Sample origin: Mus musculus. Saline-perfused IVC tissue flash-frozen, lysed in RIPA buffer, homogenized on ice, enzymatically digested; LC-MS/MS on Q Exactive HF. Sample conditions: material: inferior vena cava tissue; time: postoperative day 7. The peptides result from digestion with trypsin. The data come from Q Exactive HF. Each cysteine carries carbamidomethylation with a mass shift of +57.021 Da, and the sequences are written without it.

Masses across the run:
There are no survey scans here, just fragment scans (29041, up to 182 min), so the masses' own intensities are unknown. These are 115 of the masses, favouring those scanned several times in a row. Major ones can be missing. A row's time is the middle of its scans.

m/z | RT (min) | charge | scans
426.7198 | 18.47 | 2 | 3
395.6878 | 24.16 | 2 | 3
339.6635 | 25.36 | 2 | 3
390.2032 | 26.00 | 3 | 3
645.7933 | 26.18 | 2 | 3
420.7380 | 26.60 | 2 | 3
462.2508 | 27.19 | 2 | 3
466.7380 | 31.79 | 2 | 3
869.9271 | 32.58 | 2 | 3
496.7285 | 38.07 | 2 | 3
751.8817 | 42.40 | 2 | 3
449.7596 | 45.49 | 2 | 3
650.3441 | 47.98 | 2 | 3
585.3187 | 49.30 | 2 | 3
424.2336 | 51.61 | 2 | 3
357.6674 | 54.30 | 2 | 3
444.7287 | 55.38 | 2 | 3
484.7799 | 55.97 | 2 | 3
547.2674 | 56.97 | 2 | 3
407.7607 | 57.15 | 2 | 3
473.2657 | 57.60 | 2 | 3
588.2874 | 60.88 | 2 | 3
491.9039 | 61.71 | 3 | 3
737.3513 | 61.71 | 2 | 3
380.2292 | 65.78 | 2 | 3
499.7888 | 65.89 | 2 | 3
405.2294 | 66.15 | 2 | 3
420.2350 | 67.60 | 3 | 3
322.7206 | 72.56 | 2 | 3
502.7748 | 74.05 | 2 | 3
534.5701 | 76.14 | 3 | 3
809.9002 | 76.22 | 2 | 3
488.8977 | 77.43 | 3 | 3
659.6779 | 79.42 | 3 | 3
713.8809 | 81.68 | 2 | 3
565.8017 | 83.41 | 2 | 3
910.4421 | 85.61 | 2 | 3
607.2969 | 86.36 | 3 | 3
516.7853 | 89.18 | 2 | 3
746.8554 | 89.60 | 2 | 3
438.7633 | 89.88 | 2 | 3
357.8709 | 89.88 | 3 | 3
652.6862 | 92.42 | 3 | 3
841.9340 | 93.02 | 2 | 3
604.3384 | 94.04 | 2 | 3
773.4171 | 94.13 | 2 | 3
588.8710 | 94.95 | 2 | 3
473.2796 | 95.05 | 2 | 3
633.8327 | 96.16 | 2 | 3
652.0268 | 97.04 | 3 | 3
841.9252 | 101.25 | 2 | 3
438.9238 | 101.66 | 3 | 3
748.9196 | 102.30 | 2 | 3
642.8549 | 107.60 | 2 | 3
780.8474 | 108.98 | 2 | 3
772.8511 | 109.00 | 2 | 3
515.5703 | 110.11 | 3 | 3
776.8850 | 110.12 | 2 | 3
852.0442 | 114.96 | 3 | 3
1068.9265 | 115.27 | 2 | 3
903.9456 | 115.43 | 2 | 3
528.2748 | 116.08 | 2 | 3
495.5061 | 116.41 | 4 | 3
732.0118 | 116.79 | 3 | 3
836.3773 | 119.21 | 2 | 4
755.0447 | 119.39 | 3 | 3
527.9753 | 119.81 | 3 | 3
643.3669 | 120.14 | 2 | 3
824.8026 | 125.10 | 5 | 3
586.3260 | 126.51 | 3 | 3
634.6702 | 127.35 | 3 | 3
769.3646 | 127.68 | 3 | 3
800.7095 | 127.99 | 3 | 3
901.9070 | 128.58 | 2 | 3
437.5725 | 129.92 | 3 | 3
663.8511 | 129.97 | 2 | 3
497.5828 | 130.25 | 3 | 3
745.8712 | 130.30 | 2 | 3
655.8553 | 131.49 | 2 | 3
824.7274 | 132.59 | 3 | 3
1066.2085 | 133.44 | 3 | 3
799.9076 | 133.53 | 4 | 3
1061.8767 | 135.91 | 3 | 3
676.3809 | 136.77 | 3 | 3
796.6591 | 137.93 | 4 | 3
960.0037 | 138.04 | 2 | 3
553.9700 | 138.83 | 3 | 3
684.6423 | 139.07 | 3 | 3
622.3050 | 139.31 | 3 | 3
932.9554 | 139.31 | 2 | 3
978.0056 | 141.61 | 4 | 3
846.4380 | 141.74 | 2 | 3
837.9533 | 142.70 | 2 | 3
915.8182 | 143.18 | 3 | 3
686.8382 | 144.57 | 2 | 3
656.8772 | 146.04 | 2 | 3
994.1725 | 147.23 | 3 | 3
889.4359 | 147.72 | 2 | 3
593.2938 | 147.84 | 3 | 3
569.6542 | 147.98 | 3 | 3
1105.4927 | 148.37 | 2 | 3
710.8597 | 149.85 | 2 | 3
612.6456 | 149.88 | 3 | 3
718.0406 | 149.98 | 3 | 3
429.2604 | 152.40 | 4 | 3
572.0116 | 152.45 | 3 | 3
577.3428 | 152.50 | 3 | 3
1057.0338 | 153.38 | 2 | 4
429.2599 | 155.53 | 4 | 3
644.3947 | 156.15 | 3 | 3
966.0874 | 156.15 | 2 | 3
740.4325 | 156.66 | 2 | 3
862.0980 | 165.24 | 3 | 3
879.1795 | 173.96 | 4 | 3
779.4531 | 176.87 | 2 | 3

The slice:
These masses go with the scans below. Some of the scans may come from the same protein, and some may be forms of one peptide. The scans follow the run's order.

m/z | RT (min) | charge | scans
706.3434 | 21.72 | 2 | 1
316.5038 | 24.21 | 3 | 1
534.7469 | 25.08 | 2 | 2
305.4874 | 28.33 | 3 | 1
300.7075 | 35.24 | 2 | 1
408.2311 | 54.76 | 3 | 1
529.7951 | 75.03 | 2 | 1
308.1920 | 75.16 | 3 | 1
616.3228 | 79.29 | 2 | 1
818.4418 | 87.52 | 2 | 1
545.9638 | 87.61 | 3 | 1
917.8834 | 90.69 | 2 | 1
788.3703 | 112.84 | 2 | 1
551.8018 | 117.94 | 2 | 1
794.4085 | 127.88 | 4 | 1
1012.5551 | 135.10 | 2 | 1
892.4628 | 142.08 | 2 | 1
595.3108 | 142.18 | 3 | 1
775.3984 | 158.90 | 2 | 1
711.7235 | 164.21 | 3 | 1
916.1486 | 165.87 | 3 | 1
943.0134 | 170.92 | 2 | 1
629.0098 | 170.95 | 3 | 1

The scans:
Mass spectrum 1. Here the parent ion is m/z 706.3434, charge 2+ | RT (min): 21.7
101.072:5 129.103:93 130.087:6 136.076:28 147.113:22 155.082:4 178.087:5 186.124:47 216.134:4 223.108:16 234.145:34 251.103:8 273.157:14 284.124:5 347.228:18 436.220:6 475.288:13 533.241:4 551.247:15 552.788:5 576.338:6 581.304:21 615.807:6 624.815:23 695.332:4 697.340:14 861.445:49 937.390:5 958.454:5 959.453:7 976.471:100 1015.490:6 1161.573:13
Marked peaks: 147.113 [y1 +K]; 234.145 [y2 +S]; 347.228 [y3 +L]; 475.288 [y4 +Q]; 576.338 [y5 +T]; 861.445 [y8 +GNN]; 976.471 [y9 +D]; 552.788 [y10²⁺ +K]; 581.304 [y11²⁺ +G]; 624.815 [y12²⁺ +S]; 251.103 [b2 +YS]; 436.220 [b4 +GK]; 551.247 [b5 +D]; 533.241 [b10²⁺]; 129.103 [y1-H2O]; 130.087 [y1-NH3]; 216.134 [y2-H2O]; 958.454 [y9-H2O]; 959.453 [y9-NH3]; 615.807 [y12-H2O²⁺]; 223.108 [a2]; 697.340 [precursor-H2O²⁺]; 186.124 [internal GK]; 273.157 [internal SGK]; 101.072 [imm Q]; 136.076 [imm Y]
Peptide candidates:
* YSGKDGNNTQLSK (99%)
From: Protein S100-A11 (S100a11, P50543)

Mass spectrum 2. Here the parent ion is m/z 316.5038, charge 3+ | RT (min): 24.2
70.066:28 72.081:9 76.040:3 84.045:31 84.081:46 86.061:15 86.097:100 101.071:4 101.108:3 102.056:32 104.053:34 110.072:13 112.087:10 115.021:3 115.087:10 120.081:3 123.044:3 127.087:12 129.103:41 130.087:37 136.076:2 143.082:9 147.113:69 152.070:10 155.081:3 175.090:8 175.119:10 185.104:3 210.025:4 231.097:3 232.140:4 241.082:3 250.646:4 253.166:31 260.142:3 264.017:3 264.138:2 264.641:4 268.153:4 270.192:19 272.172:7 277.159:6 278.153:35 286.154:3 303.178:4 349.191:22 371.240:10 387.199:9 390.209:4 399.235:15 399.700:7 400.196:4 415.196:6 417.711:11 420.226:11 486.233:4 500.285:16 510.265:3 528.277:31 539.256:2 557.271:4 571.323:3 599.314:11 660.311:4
Marked peaks: 147.113 [y1 +K]; 278.153 [y2 +M]; 349.191 [y3 +A]; 420.226 [y4 +A]; 417.711 [y7²⁺ +REE]; 270.192 [b2 +LR]; 399.235 [b3 +E]; 528.277 [b4 +E]; 264.641 [b4²⁺]; 599.314 [b5 +A]; 129.103 [y1-H2O]; 130.087 [y1-NH3]; 260.142 [y2-H2O]; 253.166 [b2-NH3]; 127.087 [b2-NH3²⁺]; 510.265 [b4-H2O]; 371.240 [a3]; 500.285 [a4]; 571.323 [a5]; 115.087 [internal AA-CO]; 143.082 [internal AA]; 415.196 [internal REE]; 486.233 [internal REEA]; 84.045 [imm E-H2O]; 84.081 [imm K-NH3]; 86.097 [imm L/I]; 101.108 [imm K]; 102.056 [imm E]; 104.053 [imm M]; 112.087 [imm R-NH3]
Peptide candidates:
* LREEAAMK (99%)
From: Protein FAM162A (Fam162a, Q9D6U8)

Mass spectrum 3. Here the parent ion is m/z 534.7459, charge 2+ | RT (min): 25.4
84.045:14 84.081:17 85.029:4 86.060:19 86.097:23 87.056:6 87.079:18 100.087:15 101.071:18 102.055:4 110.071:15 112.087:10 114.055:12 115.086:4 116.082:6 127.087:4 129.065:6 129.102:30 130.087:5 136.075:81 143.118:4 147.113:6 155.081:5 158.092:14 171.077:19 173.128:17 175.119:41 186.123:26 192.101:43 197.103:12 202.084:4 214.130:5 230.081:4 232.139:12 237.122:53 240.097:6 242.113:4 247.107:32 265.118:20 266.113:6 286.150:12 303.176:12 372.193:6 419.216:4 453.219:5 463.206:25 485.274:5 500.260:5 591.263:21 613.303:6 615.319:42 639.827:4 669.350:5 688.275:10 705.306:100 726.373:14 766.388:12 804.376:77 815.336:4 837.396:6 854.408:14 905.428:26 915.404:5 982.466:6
Marked peaks: 175.119 [y1 +R]; 303.176 [y2 +Q]; 463.206 [y3 +C]; 591.263 [y4 +Q]; 705.306 [y5 +N]; 804.376 [y6 +V]; 905.428 [y7 +T]; 453.219 [y7²⁺]; 265.118 [b2 +YT]; 158.092 [y1-NH3]; 286.150 [y2-NH3]; 688.275 [y5-NH3]; 247.107 [b2-H2O]; 237.122 [a2]; 84.045 [imm Q-NH3]; 87.056 [imm N]; 101.071 [imm Q]; 112.087 [imm R-NH3]; 136.075 [imm Y]
Peptide candidates:
* YTVNQCQR (99%)
From: Ceruloplasmin (Cp, Q61147)

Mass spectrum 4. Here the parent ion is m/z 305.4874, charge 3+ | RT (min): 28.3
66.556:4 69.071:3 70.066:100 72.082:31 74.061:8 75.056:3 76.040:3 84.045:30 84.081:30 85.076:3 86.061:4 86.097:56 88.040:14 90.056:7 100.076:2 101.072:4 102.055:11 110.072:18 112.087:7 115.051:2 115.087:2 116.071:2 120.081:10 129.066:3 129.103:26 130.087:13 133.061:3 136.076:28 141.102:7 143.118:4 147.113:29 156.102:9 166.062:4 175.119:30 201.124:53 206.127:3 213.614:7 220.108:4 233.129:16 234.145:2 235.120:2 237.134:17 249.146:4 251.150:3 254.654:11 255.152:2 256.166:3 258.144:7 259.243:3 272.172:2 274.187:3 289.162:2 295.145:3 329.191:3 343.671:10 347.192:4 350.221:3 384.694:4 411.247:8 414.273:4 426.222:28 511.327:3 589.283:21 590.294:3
Marked peaks: 175.119 [y1 +R]; 289.162 [y2 +N]; 426.222 [y3 +H]; 213.614 [y3²⁺]; 589.283 [y4 +Y]; 295.145 [y4²⁺]; 343.671 [y5²⁺ +P]; 88.040 [a1]; 201.124 [a2]; 70.066 [imm P]; 86.097 [imm L/I]; 110.072 [imm H]; 112.087 [imm R-NH3]; 136.076 [imm Y]
Peptide candidates:
* DIPYHNR (99%)
From: cGMP-inhibited 3',5'-cyclic phosphodiesterase 3A (Pde3a, Q9Z0X4) (or a close relative)

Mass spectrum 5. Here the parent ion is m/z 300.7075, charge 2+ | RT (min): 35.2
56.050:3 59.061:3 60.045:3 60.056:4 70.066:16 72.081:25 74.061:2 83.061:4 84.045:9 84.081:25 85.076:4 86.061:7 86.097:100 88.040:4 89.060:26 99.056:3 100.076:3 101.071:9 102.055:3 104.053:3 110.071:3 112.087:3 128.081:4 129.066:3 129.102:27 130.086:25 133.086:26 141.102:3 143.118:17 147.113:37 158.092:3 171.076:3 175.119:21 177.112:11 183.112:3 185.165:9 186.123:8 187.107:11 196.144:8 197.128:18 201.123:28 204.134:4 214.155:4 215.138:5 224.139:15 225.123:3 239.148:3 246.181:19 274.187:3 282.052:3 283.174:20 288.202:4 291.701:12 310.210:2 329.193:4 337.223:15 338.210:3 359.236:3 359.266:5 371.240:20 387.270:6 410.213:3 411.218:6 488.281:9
Marked peaks: no ion series assigned
Peptide candidates: no peptide assigned

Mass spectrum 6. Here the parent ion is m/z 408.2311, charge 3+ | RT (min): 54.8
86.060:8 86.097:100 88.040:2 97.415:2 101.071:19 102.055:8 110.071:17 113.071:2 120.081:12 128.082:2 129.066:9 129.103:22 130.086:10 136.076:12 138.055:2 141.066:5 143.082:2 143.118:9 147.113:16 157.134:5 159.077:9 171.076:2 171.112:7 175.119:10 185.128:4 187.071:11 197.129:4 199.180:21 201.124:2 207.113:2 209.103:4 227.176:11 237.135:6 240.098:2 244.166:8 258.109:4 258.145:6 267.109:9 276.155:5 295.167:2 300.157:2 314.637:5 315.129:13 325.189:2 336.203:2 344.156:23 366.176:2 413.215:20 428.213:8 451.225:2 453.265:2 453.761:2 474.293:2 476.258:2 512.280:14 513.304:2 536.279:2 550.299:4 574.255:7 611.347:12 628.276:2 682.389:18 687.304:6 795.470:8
Marked peaks: 147.113 [y1 +K]; 276.155 [y2 +E]; 413.215 [y3 +H]; 207.113 [y3²⁺]; 512.280 [y4 +V]; 611.347 [y5 +V]; 682.389 [y6 +A]; 795.470 [y7 +I]; 171.112 [b2 +LG]; 300.157 [b3 +E]; 428.213 [b4 +Q]; 129.103 [y1-H2O]; 130.086 [y1-NH3]; 258.145 [y2-H2O]; 453.265 [y8-H2O²⁺]; 453.761 [y8-NH3²⁺]; 143.118 [a2]; 157.134 [internal IA-CO]; 159.077 [internal GE-CO]; 185.128 [internal IA]; 187.071 [internal GE]; 237.135 [internal VH]; 240.098 [internal EQ-H2O]; 258.109 [internal EQ]; 267.109 [internal HE]; 315.129 [internal GEQ]; 336.203 [internal VVH]; 366.176 [internal VHE]; 86.097 [imm L/I]; 101.071 [imm Q]; 102.055 [imm E]; 110.071 [imm H]
Peptide candidates:
* LGEQIAVVHEK (99%)
From: Utrophin (Utrn, E9Q6R7)

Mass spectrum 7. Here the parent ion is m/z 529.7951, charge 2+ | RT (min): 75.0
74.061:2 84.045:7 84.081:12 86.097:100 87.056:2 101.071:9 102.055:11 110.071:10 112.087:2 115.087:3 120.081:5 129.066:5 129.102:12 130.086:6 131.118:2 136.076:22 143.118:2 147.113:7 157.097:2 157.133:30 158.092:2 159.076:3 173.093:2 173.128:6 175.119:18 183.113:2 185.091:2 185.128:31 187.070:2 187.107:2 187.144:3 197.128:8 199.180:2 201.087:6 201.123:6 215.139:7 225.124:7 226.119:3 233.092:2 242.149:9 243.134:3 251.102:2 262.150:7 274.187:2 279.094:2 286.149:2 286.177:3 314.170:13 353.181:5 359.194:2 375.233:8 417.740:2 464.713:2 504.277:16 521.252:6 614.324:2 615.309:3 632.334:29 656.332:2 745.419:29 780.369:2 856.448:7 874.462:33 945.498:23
Marked peaks: 175.119 [y1 +R]; 262.150 [y2 +S]; 375.233 [y3 +L]; 504.277 [y4 +E]; 632.334 [y5 +Q]; 745.419 [y6 +L]; 874.462 [y7 +E]; 945.498 [y8 +A]; 185.128 [b2 +LA]; 314.170 [b3 +E]; 158.092 [y1-NH3]; 614.324 [y5-H2O]; 615.309 [y5-NH3]; 856.448 [y7-H2O]; 157.133 [a2]; 286.177 [a3]; 173.093 [internal AE-CO]; 173.128 [internal LS-CO]; 183.113 [internal LS-H2O]; 201.087 [internal AE]; 201.123 [internal LS]; 215.139 [internal EL-CO]; 225.124 [internal EL-H2O]; 242.149 [internal LQ]; 243.134 [internal EL]; 84.045 [imm E-H2O]; 86.097 [imm L/I]; 101.071 [imm Q]; 102.055 [imm E]; 112.087 [imm R-NH3]
Peptide candidates:
* LAELQELSR (99%)
From: Syntaxin-11 (Stx11, Q9D3G5)

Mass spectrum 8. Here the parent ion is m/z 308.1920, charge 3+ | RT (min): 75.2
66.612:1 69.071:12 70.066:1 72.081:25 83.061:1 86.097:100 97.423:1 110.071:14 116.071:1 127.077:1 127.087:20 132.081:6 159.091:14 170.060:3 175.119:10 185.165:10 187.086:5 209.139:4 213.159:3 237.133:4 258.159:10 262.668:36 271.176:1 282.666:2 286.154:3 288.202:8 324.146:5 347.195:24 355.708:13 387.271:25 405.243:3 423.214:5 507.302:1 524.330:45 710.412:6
Marked peaks: 175.119 [y1 +R]; 288.202 [y2 +I]; 387.271 [y3 +V]; 524.330 [y4 +H]; 262.668 [y4²⁺]; 710.412 [y5 +W]; 355.708 [y5²⁺]; 405.243 [y6²⁺ +V]; 213.159 [b2 +IV]; 271.176 [y2-NH3]; 507.302 [y4-NH3]; 347.195 [y5-NH3²⁺]; 185.165 [a2]; 209.139 [internal HV-CO]; 237.133 [internal HV]; 258.159 [internal VW-CO]; 286.154 [internal VW]; 324.146 [internal WH]; 423.214 [internal VWH]; 72.081 [imm V]; 86.097 [imm L/I]; 110.071 [imm H]; 159.091 [imm W]
Peptide candidates:
* IVWHVIR (99%)
From: Carboxypeptidase B2 (Cpb2, Q9JHH6)

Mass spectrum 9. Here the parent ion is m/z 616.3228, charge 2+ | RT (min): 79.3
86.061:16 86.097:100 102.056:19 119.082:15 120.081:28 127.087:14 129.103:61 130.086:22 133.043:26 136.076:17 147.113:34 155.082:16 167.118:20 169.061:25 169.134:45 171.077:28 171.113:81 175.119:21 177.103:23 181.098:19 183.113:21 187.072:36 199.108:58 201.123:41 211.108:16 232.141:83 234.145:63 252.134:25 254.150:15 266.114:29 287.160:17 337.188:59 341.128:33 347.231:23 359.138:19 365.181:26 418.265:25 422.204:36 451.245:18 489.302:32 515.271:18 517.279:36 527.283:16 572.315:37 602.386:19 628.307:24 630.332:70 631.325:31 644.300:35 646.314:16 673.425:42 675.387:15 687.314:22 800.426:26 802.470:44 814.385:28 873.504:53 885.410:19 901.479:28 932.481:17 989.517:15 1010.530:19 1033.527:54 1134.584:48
Marked peaks: 147.113 [y1 +K]; 234.145 [y2 +S]; 347.231 [y3 +I]; 418.265 [y4 +A]; 489.302 [y5 +A]; 602.386 [y6 +L]; 673.425 [y7 +A]; 802.470 [y8 +E]; 873.504 [y9 +A]; 1033.527 [y10 +C]; 517.279 [y10²⁺]; 1134.584 [y11 +T]; 199.108 [b2 +PT]; 359.138 [b3 +C]; 814.385 [b8]; 885.410 [b9 +A]; 129.103 [y1-H2O]; 130.086 [y1-NH3]; 181.098 [b2-H2O]; 341.128 [b3-H2O]; 171.113 [a2]; 183.113 [internal IS-H2O]; 201.123 [internal IS]; 86.097 [imm L/I]; 102.056 [imm E]; 133.043 [imm C(cam)]
Peptide candidates:
* PTCAEALAAISK (99%)
From: Carboxypeptidase B2 (Cpb2, Q9JHH6)

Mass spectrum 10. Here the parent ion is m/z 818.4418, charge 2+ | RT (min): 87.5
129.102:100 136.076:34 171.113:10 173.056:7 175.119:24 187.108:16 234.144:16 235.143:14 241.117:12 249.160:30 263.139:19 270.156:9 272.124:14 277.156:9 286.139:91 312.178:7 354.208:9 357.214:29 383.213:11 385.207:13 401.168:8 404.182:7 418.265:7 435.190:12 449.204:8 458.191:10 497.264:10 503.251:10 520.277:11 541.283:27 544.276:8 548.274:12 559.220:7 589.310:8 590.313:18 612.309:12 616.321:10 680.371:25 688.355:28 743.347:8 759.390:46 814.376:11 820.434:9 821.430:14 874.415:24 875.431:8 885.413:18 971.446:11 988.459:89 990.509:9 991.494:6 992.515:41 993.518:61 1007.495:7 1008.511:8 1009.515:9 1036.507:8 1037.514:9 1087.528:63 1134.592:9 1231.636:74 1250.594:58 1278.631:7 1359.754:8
Against scan 9, this peptide measures about 404.24 Da heavier. The peaks in common include that scan's y2, y4 and y11.
Marked peaks: 234.144 [y2 +SK]; 418.265 [y4 +AI]; 1134.592 [y11]; 1231.636 [y12 +P]; 616.321 [y12²⁺]; 1359.754 [y13 +K]; 680.371 [y13²⁺]; 277.156 [b2 +YI]; 129.102 [y1-H2O]; 249.160 [a2]; 136.076 [imm Y]
Peptide candidates:
* YIKPTCAEALAAISK (90%)
From: Carboxypeptidase B2 (Cpb2, Q9JHH6)

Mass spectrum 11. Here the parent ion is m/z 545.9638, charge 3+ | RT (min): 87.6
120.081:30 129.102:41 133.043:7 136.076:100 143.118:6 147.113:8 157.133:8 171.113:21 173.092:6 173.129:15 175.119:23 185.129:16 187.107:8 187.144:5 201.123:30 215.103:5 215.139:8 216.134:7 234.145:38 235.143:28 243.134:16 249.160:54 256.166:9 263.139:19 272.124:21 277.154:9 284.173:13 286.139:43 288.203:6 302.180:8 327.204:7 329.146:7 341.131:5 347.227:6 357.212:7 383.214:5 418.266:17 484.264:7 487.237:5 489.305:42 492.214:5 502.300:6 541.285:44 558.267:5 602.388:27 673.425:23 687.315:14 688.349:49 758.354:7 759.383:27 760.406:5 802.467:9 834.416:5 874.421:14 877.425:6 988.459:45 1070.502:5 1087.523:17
Same neutral mass as scan 10, in a different charge state and at about the same time. Shared peaks include scan 10's b2, y2 and y4.
Marked peaks: 147.113 [y1 +K]; 234.145 [y2 +S]; 347.227 [y3 +I]; 418.266 [y4 +A]; 489.305 [y5 +A]; 602.388 [y6 +L]; 673.425 [y7 +A]; 802.467 [y8 +E]; 277.154 [b2 +YI]; 502.300 [b4 +KP]; 302.180 [b5²⁺ +T]; 834.416 [b7 +CA]; 129.102 [y1-H2O]; 216.134 [y2-H2O]; 201.123 [y4-NH3²⁺]; 249.160 [a2]; 256.166 [internal ALA]; 272.124 [internal AEA]; 327.204 [internal KPT]; 487.237 [internal KPTC]; 133.043 [imm C(cam)]; 136.076 [imm Y]
Peptide candidates:
* YIKPTCAEALAAISK (99%)
From: Carboxypeptidase B2 (Cpb2, Q9JHH6)
Apparently also in the isolation window: LGDVYVNDAFGTAHR [z=3] - 171.113 [b2]; 175.119 [y1]; 286.139 [b3]; 383.214 [y3]; 484.264 [y4]; 541.285 [y5]; 688.349 [y6]; 874.421 [y8]; 988.459 [y9]; 1087.523 [y10]

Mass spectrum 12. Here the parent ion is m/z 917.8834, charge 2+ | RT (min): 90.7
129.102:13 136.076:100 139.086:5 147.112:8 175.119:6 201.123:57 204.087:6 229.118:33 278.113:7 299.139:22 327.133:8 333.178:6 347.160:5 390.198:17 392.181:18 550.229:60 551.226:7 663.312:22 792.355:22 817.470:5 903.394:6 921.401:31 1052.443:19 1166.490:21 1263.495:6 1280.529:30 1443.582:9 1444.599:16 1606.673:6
Marked peaks: 147.112 [y1 +K]; 333.178 [y3 +GE]; 390.198 [y4 +G]; 550.229 [y5 +C]; 663.312 [y6 +I]; 792.355 [y7 +E]; 921.401 [y8 +E]; 1052.443 [y9 +M]; 1166.490 [y10 +N]; 1280.529 [y11 +N]; 1443.582 [y12 +Y]; 1606.673 [y13 +Y]; 229.118 [b2 +DI]; 392.181 [b3 +Y]; 129.102 [y1-H2O]; 903.394 [y8-H2O]; 1263.495 [y11-NH3]; 201.123 [a2]; 278.113 [internal YN]; 299.139 [internal YY-CO]; 327.133 [internal YY]; 136.076 [imm Y]
Peptide candidates:
* DIYYNNMEEICGGEK (99%)
From: Atlastin-3 (Atl3, Q91YH5)

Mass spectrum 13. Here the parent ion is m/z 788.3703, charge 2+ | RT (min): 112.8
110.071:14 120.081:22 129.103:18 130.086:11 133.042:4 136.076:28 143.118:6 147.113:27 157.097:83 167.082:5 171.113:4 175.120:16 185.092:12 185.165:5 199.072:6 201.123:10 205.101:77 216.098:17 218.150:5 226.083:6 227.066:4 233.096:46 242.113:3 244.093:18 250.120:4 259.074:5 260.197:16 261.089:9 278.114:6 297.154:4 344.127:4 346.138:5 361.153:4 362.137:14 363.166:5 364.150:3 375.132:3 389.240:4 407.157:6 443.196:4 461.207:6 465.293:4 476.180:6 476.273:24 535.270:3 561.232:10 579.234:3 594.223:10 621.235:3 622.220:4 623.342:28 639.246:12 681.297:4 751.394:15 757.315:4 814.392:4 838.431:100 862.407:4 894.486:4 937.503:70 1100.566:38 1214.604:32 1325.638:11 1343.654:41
Marked peaks: 147.113 [y1 +K]; 260.197 [y2 +I]; 389.240 [y3 +E]; 476.273 [y4 +S]; 623.342 [y5 +F]; 751.394 [y6 +Q]; 838.431 [y7 +S]; 937.503 [y8 +V]; 1100.566 [y9 +Y]; 1214.604 [y10 +N]; 1343.654 [y11 +E]; 233.096 [b2 +TM]; 362.137 [b3 +E]; 476.180 [b4 +N]; 639.246 [b5 +Y]; 129.103 [y1-H2O]; 130.086 [y1-NH3]; 1325.638 [y11-H2O]; 344.127 [b3-H2O]; 621.235 [b5-H2O]; 622.220 [b5-NH3]; 205.101 [a2]; 216.098 [internal SQ]; 226.083 [internal EN-H2O]; 244.093 [internal EN]; 250.120 [internal NY-CO]; 261.089 [internal ME]; 278.114 [internal NY]; 346.138 [internal FSE-H2O]; 363.166 [internal SQF]; 364.150 [internal FSE]; 375.132 [internal MEN]; 407.157 [internal ENY]; 120.081 [imm F]; 136.076 [imm Y]
Peptide candidates:
* TMENYVSQFSEIK (99%)
From: Bridging integrator 2 (Bin2, D3Z6Q9)

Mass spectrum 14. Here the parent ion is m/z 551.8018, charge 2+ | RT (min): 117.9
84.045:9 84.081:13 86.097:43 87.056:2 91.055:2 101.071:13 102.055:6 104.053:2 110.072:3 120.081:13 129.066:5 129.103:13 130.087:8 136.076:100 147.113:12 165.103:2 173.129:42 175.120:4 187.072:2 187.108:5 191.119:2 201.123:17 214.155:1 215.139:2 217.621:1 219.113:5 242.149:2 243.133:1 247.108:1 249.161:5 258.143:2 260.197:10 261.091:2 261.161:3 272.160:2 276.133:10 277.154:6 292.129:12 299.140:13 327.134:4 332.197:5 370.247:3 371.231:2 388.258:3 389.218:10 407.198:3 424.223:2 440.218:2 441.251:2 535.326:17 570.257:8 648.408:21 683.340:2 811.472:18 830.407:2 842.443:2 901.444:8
Marked peaks: 147.113 [y1 +K]; 260.197 [y2 +I]; 388.258 [y3 +Q]; 648.408 [y5 +FL]; 811.472 [y6 +Y]; 292.129 [b2 +YQ]; 129.103 [y1-H2O]; 130.087 [y1-NH3]; 370.247 [y3-H2O]; 371.231 [y3-NH3]; 214.155 [internal LQ-CO]; 242.149 [internal LQ]; 261.161 [internal FL]; 389.218 [internal FLQ]; 424.223 [internal YFL]; 84.045 [imm Q-NH3]; 84.081 [imm K-NH3]; 86.097 [imm L/I]; 101.071 [imm Q]; 120.081 [imm F]; 136.076 [imm Y]
Peptide candidates:
* YQYFLQIK (95%)
From: Tyrosine-protein phosphatase non-receptor type 4 (Ptpn4, Q9WU22)

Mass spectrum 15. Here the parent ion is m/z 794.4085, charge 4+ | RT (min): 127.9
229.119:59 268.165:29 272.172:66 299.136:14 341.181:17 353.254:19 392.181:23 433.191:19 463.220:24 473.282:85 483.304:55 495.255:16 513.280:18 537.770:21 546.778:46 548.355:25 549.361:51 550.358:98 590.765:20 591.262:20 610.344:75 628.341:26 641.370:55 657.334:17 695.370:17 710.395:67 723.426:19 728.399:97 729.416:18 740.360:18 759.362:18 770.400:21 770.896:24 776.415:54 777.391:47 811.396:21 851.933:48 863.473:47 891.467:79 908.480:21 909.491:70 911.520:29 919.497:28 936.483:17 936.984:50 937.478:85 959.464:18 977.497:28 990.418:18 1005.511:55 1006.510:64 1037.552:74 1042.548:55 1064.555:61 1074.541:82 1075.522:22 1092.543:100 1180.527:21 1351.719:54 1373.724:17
Marked peaks: 473.282 [y4]; 610.344 [y5 +H]; 723.426 [y6 +L]; 909.491 [y8 +DA]; 1037.552 [y9 +Q]; 1351.719 [y12 +SNI]; 770.400 [y14²⁺ +ST]; 851.933 [y15²⁺ +Y]; 908.480 [y16²⁺ +L]; 936.984 [y17²⁺ +G]; 483.304 [b4]; 641.370 [b6 +SA]; 728.399 [b7 +S]; 891.467 [b8 +Y]; 1005.511 [b9 +N]; 1092.543 [b10 +S]; 546.778 [b10²⁺]; 710.395 [b7-H2O]; 1074.541 [b10-H2O]; 1075.522 [b10-NH3]; 537.770 [b10-H2O²⁺]; 863.473 [a8]; 1064.555 [a10]; 268.165 [internal PIG]; 299.136 [internal NSP]; 770.896 [y14²⁺+i]; 937.478 [y17²⁺+i]; 1006.510 [b9+i]
Peptide candidates:
* RQVVSASYNSPIGLYSTSNIQDALHGQLR (90%)
From: PDZ and LIM domain protein 3 (Pdlim3, O70209)

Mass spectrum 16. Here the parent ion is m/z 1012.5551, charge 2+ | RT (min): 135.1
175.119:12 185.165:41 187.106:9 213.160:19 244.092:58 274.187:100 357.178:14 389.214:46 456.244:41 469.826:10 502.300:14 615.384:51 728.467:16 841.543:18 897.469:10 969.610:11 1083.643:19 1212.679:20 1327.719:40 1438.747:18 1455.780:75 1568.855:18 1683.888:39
Marked peaks: 175.119 [y1 +R]; 274.187 [y2 +V]; 389.214 [y3 +D]; 502.300 [y4 +I]; 615.384 [y5 +L]; 728.467 [y6 +L]; 841.543 [y7 +L]; 969.610 [y8 +Q]; 1083.643 [y9 +N]; 1327.719 [y11 +DE]; 1455.780 [y12 +Q]; 1568.855 [y13 +I]; 1683.888 [y14 +D]; 213.160 [b2 +VI]; 456.244 [b4 +QD]; 1438.747 [y12-NH3]; 897.469 [y15-H2O²⁺]; 185.165 [a2]; 244.092 [internal QD]; 357.178 [internal IQD]
Peptide candidates:
* VIQDIQDENQLLLIDVR (99%)
From: Syntaxin-11 (Stx11, Q9D3G5)

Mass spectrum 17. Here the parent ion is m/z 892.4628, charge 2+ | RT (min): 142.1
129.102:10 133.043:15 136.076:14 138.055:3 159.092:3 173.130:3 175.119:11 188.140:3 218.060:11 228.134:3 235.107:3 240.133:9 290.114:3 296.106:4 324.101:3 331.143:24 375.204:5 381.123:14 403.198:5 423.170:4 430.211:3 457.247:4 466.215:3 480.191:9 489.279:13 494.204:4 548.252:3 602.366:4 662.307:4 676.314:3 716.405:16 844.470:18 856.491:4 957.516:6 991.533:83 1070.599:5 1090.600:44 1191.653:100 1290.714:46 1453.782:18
Marked peaks: 175.119 [y1 +R]; 489.279 [y4 +SNL]; 602.366 [y5 +I]; 716.405 [y6 +N]; 844.470 [y7 +Q]; 991.533 [y8 +F]; 1090.600 [y9 +V]; 1191.653 [y10 +T]; 1290.714 [y11 +V]; 1453.782 [y12 +Y]; 331.143 [b3 +IGC]; 494.204 [b4 +Y]; 676.314 [b6-H2O]; 466.215 [a4]; 218.060 [internal GC]; 228.134 [internal NI]; 296.106 [internal CY-CO]; 324.101 [internal CY]; 375.204 [internal VFQ]; 381.123 [internal GCY]; 423.170 [internal CYV]; 480.191 [internal GCYV]; 133.043 [imm C(cam)]; 136.076 [imm Y]
Peptide candidates:
* IGCYVTVFQNISNLR (99%)
From: Bridging integrator 2 (Bin2, D3Z6Q9)

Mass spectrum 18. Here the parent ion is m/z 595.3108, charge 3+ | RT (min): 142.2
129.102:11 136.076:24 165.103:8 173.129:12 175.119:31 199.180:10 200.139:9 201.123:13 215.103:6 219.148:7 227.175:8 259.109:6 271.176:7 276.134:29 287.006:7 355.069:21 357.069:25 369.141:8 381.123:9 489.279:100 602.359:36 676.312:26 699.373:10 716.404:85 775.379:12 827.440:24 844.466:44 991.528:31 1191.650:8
Same neutral mass as scan 17, in a different charge state and at about the same time. Recurring here: that scan's y1, y4, y5, y6, y7, y8 and y10.
Marked peaks: 175.119 [y1 +R]; 489.279 [y4 +SNL]; 602.359 [y5 +I]; 716.404 [y6 +N]; 844.466 [y7 +Q]; 991.528 [y8 +F]; 1191.650 [y10 +TV]; 271.176 [y2-NH3]; 699.373 [y6-NH3]; 827.440 [y7-NH3]; 676.312 [b6-H2O]; 775.379 [b7-H2O]; 173.129 [internal VT-CO]; 201.123 [internal VT]; 276.134 [internal FQ]; 381.123 [internal GCY]; 136.076 [imm Y]
Peptide candidates:
* IGCYVTVFQNISNLR (99%)
From: Bridging integrator 2 (Bin2, D3Z6Q9)

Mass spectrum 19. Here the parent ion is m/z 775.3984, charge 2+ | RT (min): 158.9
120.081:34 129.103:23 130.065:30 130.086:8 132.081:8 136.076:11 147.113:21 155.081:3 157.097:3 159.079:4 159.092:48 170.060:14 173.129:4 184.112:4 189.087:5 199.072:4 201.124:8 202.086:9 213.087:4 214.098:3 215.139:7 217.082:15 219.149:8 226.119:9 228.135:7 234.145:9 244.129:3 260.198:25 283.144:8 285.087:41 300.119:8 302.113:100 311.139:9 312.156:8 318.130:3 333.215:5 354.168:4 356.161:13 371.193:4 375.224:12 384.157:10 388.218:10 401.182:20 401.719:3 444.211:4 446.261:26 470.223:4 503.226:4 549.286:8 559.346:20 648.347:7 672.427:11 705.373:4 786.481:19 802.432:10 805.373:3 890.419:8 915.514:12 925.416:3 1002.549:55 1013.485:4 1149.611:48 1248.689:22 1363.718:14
Marked peaks: 147.113 [y1 +K]; 260.198 [y2 +L]; 375.224 [y3 +D]; 446.261 [y4 +A]; 559.346 [y5 +L]; 672.427 [y6 +L]; 786.481 [y7 +N]; 915.514 [y8 +E]; 1002.549 [y9 +S]; 1149.611 [y10 +F]; 1248.689 [y11 +V]; 1363.718 [y12 +D]; 302.113 [b2 +WD]; 401.182 [b3 +V]; 129.103 [y1-H2O]; 130.086 [y1-NH3]; 189.087 [internal SE-CO]; 199.072 [internal SE-H2O]; 217.082 [internal SE]; 228.135 [internal NL]; 444.211 [internal SENL]; 120.081 [imm F]; 159.092 [imm W]
Peptide candidates:
* WDVFSENLLADLK (99%)
From: Syntaxin-11 (Stx11, Q9D3G5)

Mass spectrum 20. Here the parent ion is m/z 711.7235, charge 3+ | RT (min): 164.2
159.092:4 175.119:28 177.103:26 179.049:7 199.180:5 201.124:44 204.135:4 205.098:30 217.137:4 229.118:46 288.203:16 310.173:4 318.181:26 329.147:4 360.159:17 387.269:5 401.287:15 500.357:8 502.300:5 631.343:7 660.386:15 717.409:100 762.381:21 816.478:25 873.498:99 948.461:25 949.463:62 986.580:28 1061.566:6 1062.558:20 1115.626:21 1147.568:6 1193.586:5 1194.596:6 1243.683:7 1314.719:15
Marked peaks: 175.119 [y1 +R]; 288.203 [y2 +I]; 401.287 [y3 +L]; 500.357 [y4 +V]; 660.386 [y5 +C]; 717.409 [y6 +G]; 816.478 [y7 +V]; 873.498 [y8 +G]; 986.580 [y9 +L]; 1115.626 [y10 +E]; 1243.683 [y11 +Q]; 1314.719 [y12 +A]; 205.098 [b2 +GF]; 318.181 [b3 +L]; 177.103 [a2]; 201.124 [internal SL]; 329.147 [internal AQE]
Peptide candidates:
* GFLFGPSLAQELGVGCVLIR (99%)
From: Adenine phosphoribosyltransferase (Aprt, P08030)
Apparently also in the isolation window: DLMLWMEDVIR [z=2] - 229.118 [b2]; 360.159 [b3]; 387.269 [y3]; 502.300 [y4]; 631.343 [y5]; 762.381 [y6]; 948.461 [y7]

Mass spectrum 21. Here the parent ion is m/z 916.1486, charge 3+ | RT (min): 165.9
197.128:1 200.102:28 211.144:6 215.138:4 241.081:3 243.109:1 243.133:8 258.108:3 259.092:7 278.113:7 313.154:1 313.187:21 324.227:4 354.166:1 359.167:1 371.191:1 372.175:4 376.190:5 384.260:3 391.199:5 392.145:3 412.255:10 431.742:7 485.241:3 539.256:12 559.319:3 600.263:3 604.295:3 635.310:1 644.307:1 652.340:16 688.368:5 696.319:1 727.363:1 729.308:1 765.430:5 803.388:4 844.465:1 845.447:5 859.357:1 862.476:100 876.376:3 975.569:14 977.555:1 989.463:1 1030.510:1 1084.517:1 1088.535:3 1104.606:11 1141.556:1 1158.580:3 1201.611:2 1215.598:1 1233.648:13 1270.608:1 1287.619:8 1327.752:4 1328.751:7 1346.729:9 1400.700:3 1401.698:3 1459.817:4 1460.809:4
Marked peaks: 376.190 [y3 +NSR]; 539.256 [y4 +Y]; 652.340 [y5 +L]; 765.430 [y6 +I]; 862.476 [y7 +P]; 431.742 [y7²⁺]; 975.569 [y8 +L]; 1104.606 [y9 +E]; 1233.648 [y10 +E]; 1346.729 [y11 +L]; 1459.817 [y12 +L]; 200.102 [b2 +AQ]; 313.187 [b3 +I]; 412.255 [b4 +V]; 559.319 [b5 +F]; 688.368 [b6 +E]; 803.388 [b7 +D]; 1030.510 [b9 +LN]; 1158.580 [b10 +Q]; 1287.619 [b11 +E]; 1400.700 [b12 +L]; 359.167 [y3-NH3]; 635.310 [y5-NH3]; 844.465 [y7-H2O]; 845.447 [y7-NH3]; 1141.556 [b10-NH3]; 1270.608 [b11-NH3]; 384.260 [a4]; 211.144 [internal LP]; 215.138 [internal EL-CO]; 241.081 [internal EE-H2O]; 243.109 [internal NQ]; 243.133 [internal EL]; 258.108 [internal QE]; 259.092 [internal EE]; 278.113 [internal YN]; 324.227 [internal LPI]; 354.166 [internal LEE-H2O]; 371.191 [internal QEL]; 372.175 [internal LEE]; 391.199 [internal LYN]; 392.145 [internal FED]; 1401.698 [b12+i]; 1460.809 [y12+i]
Peptide candidates:
* AQIVFEDLNQELLEELPILYNSR (99%)
From: Bridging integrator 2 (Bin2, D3Z6Q9)

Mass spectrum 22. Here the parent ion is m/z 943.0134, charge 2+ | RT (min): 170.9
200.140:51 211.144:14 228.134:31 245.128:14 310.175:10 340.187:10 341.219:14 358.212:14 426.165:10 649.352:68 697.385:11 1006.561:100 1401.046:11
Marked peaks: 310.175 [y2 +YK]; 649.352 [y5 +PLE]; 1006.561 [y8 +PFL]; 228.134 [b2 +NL]; 341.219 [b3 +I]; 200.140 [a2]; 211.144 [internal IP]; 245.128 [internal PF]; 340.187 [internal PLE]; 358.212 [internal FIP]; 426.165 [internal DYF]
Peptide candidates:
* NLIDYFIPFLPLEYK (90%)
From: Torsin-1B (Tor1b, Q9ER41)

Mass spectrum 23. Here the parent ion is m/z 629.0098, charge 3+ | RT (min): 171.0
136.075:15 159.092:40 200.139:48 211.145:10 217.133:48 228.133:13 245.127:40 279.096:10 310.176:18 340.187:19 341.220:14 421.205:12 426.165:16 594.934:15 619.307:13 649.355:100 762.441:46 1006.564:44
Same neutral mass as scan 22, in a different charge state and at about the same time. Shared peaks include that scan's b2, b3, y2, y5 and y8.
Marked peaks: 310.176 [y2 +YK]; 649.355 [y5 +PLE]; 762.441 [y6 +L]; 1006.564 [y8 +PF]; 228.133 [b2 +NL]; 341.220 [b3 +I]; 619.307 [b5 +DY]; 421.205 [y3-H2O]; 200.139 [a2]; 211.145 [internal IP]; 217.133 [internal PF-CO]; 245.127 [internal PF]; 279.096 [internal DY]; 340.187 [internal PLE]; 426.165 [internal DYF]; 136.075 [imm Y]
Peptide candidates:
* NLIDYFIPFLPLEYK (99%)
From: Torsin-1B (Tor1b, Q9ER41)

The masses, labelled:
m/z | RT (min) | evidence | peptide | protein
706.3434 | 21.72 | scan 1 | YSGKDGNNTQLSK | S100a11
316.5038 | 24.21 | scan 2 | LREEAAMK | Fam162a
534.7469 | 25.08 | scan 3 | YTVNQCQR | Cp
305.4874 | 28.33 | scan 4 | DIPYHNR | Pde3a (or a close relative)
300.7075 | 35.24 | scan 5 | unknown | -
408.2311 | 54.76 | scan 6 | LGEQIAVVHEK | Utrn
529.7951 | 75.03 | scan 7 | LAELQELSR | Stx11
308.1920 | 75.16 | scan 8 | IVWHVIR | Cpb2
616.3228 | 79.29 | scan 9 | PTCAEALAAISK | Cpb2
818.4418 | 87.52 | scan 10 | YIKPTCAEALAAISK | Cpb2
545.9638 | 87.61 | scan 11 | YIKPTCAEALAAISK | Cpb2
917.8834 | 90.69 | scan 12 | DIYYNNMEEICGGEK | Atl3
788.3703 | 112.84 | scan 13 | TMENYVSQFSEIK | Bin2
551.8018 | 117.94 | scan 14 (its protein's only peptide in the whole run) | YQYFLQIK | Ptpn4 (rests on one peptide)
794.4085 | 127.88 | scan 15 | RQVVSASYNSPIGLYSTSNIQDALHGQLR | Pdlim3
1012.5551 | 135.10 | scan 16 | VIQDIQDENQLLLIDVR | Stx11
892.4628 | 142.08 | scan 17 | IGCYVTVFQNISNLR | Bin2
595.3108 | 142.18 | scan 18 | IGCYVTVFQNISNLR | Bin2
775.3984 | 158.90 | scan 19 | WDVFSENLLADLK | Stx11
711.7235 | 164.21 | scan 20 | GFLFGPSLAQELGVGCVLIR | Aprt
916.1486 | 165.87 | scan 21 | AQIVFEDLNQELLEELPILYNSR | Bin2
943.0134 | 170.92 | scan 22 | NLIDYFIPFLPLEYK | Tor1b
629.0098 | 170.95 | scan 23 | NLIDYFIPFLPLEYK | Tor1b

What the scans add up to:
- Scans 7, 16 and 19: 3 peptides of Syntaxin-11 (Stx11, Q9D3G5). These scans cover residues 5-13, 47-63 and 186-198 of its 287 residues.
- Scans 8, 9, 10 and 11: 3 peptides of Carboxypeptidase B2 (Cpb2, Q9JHH6). These scans cover residues 399-420 of its 422 residues.
- Scans 13, 17, 18 and 21: 3 peptides of Bridging integrator 2 (Bin2, D3Z6Q9). These scans cover residues 124-136 and 180-217 of its 489 residues.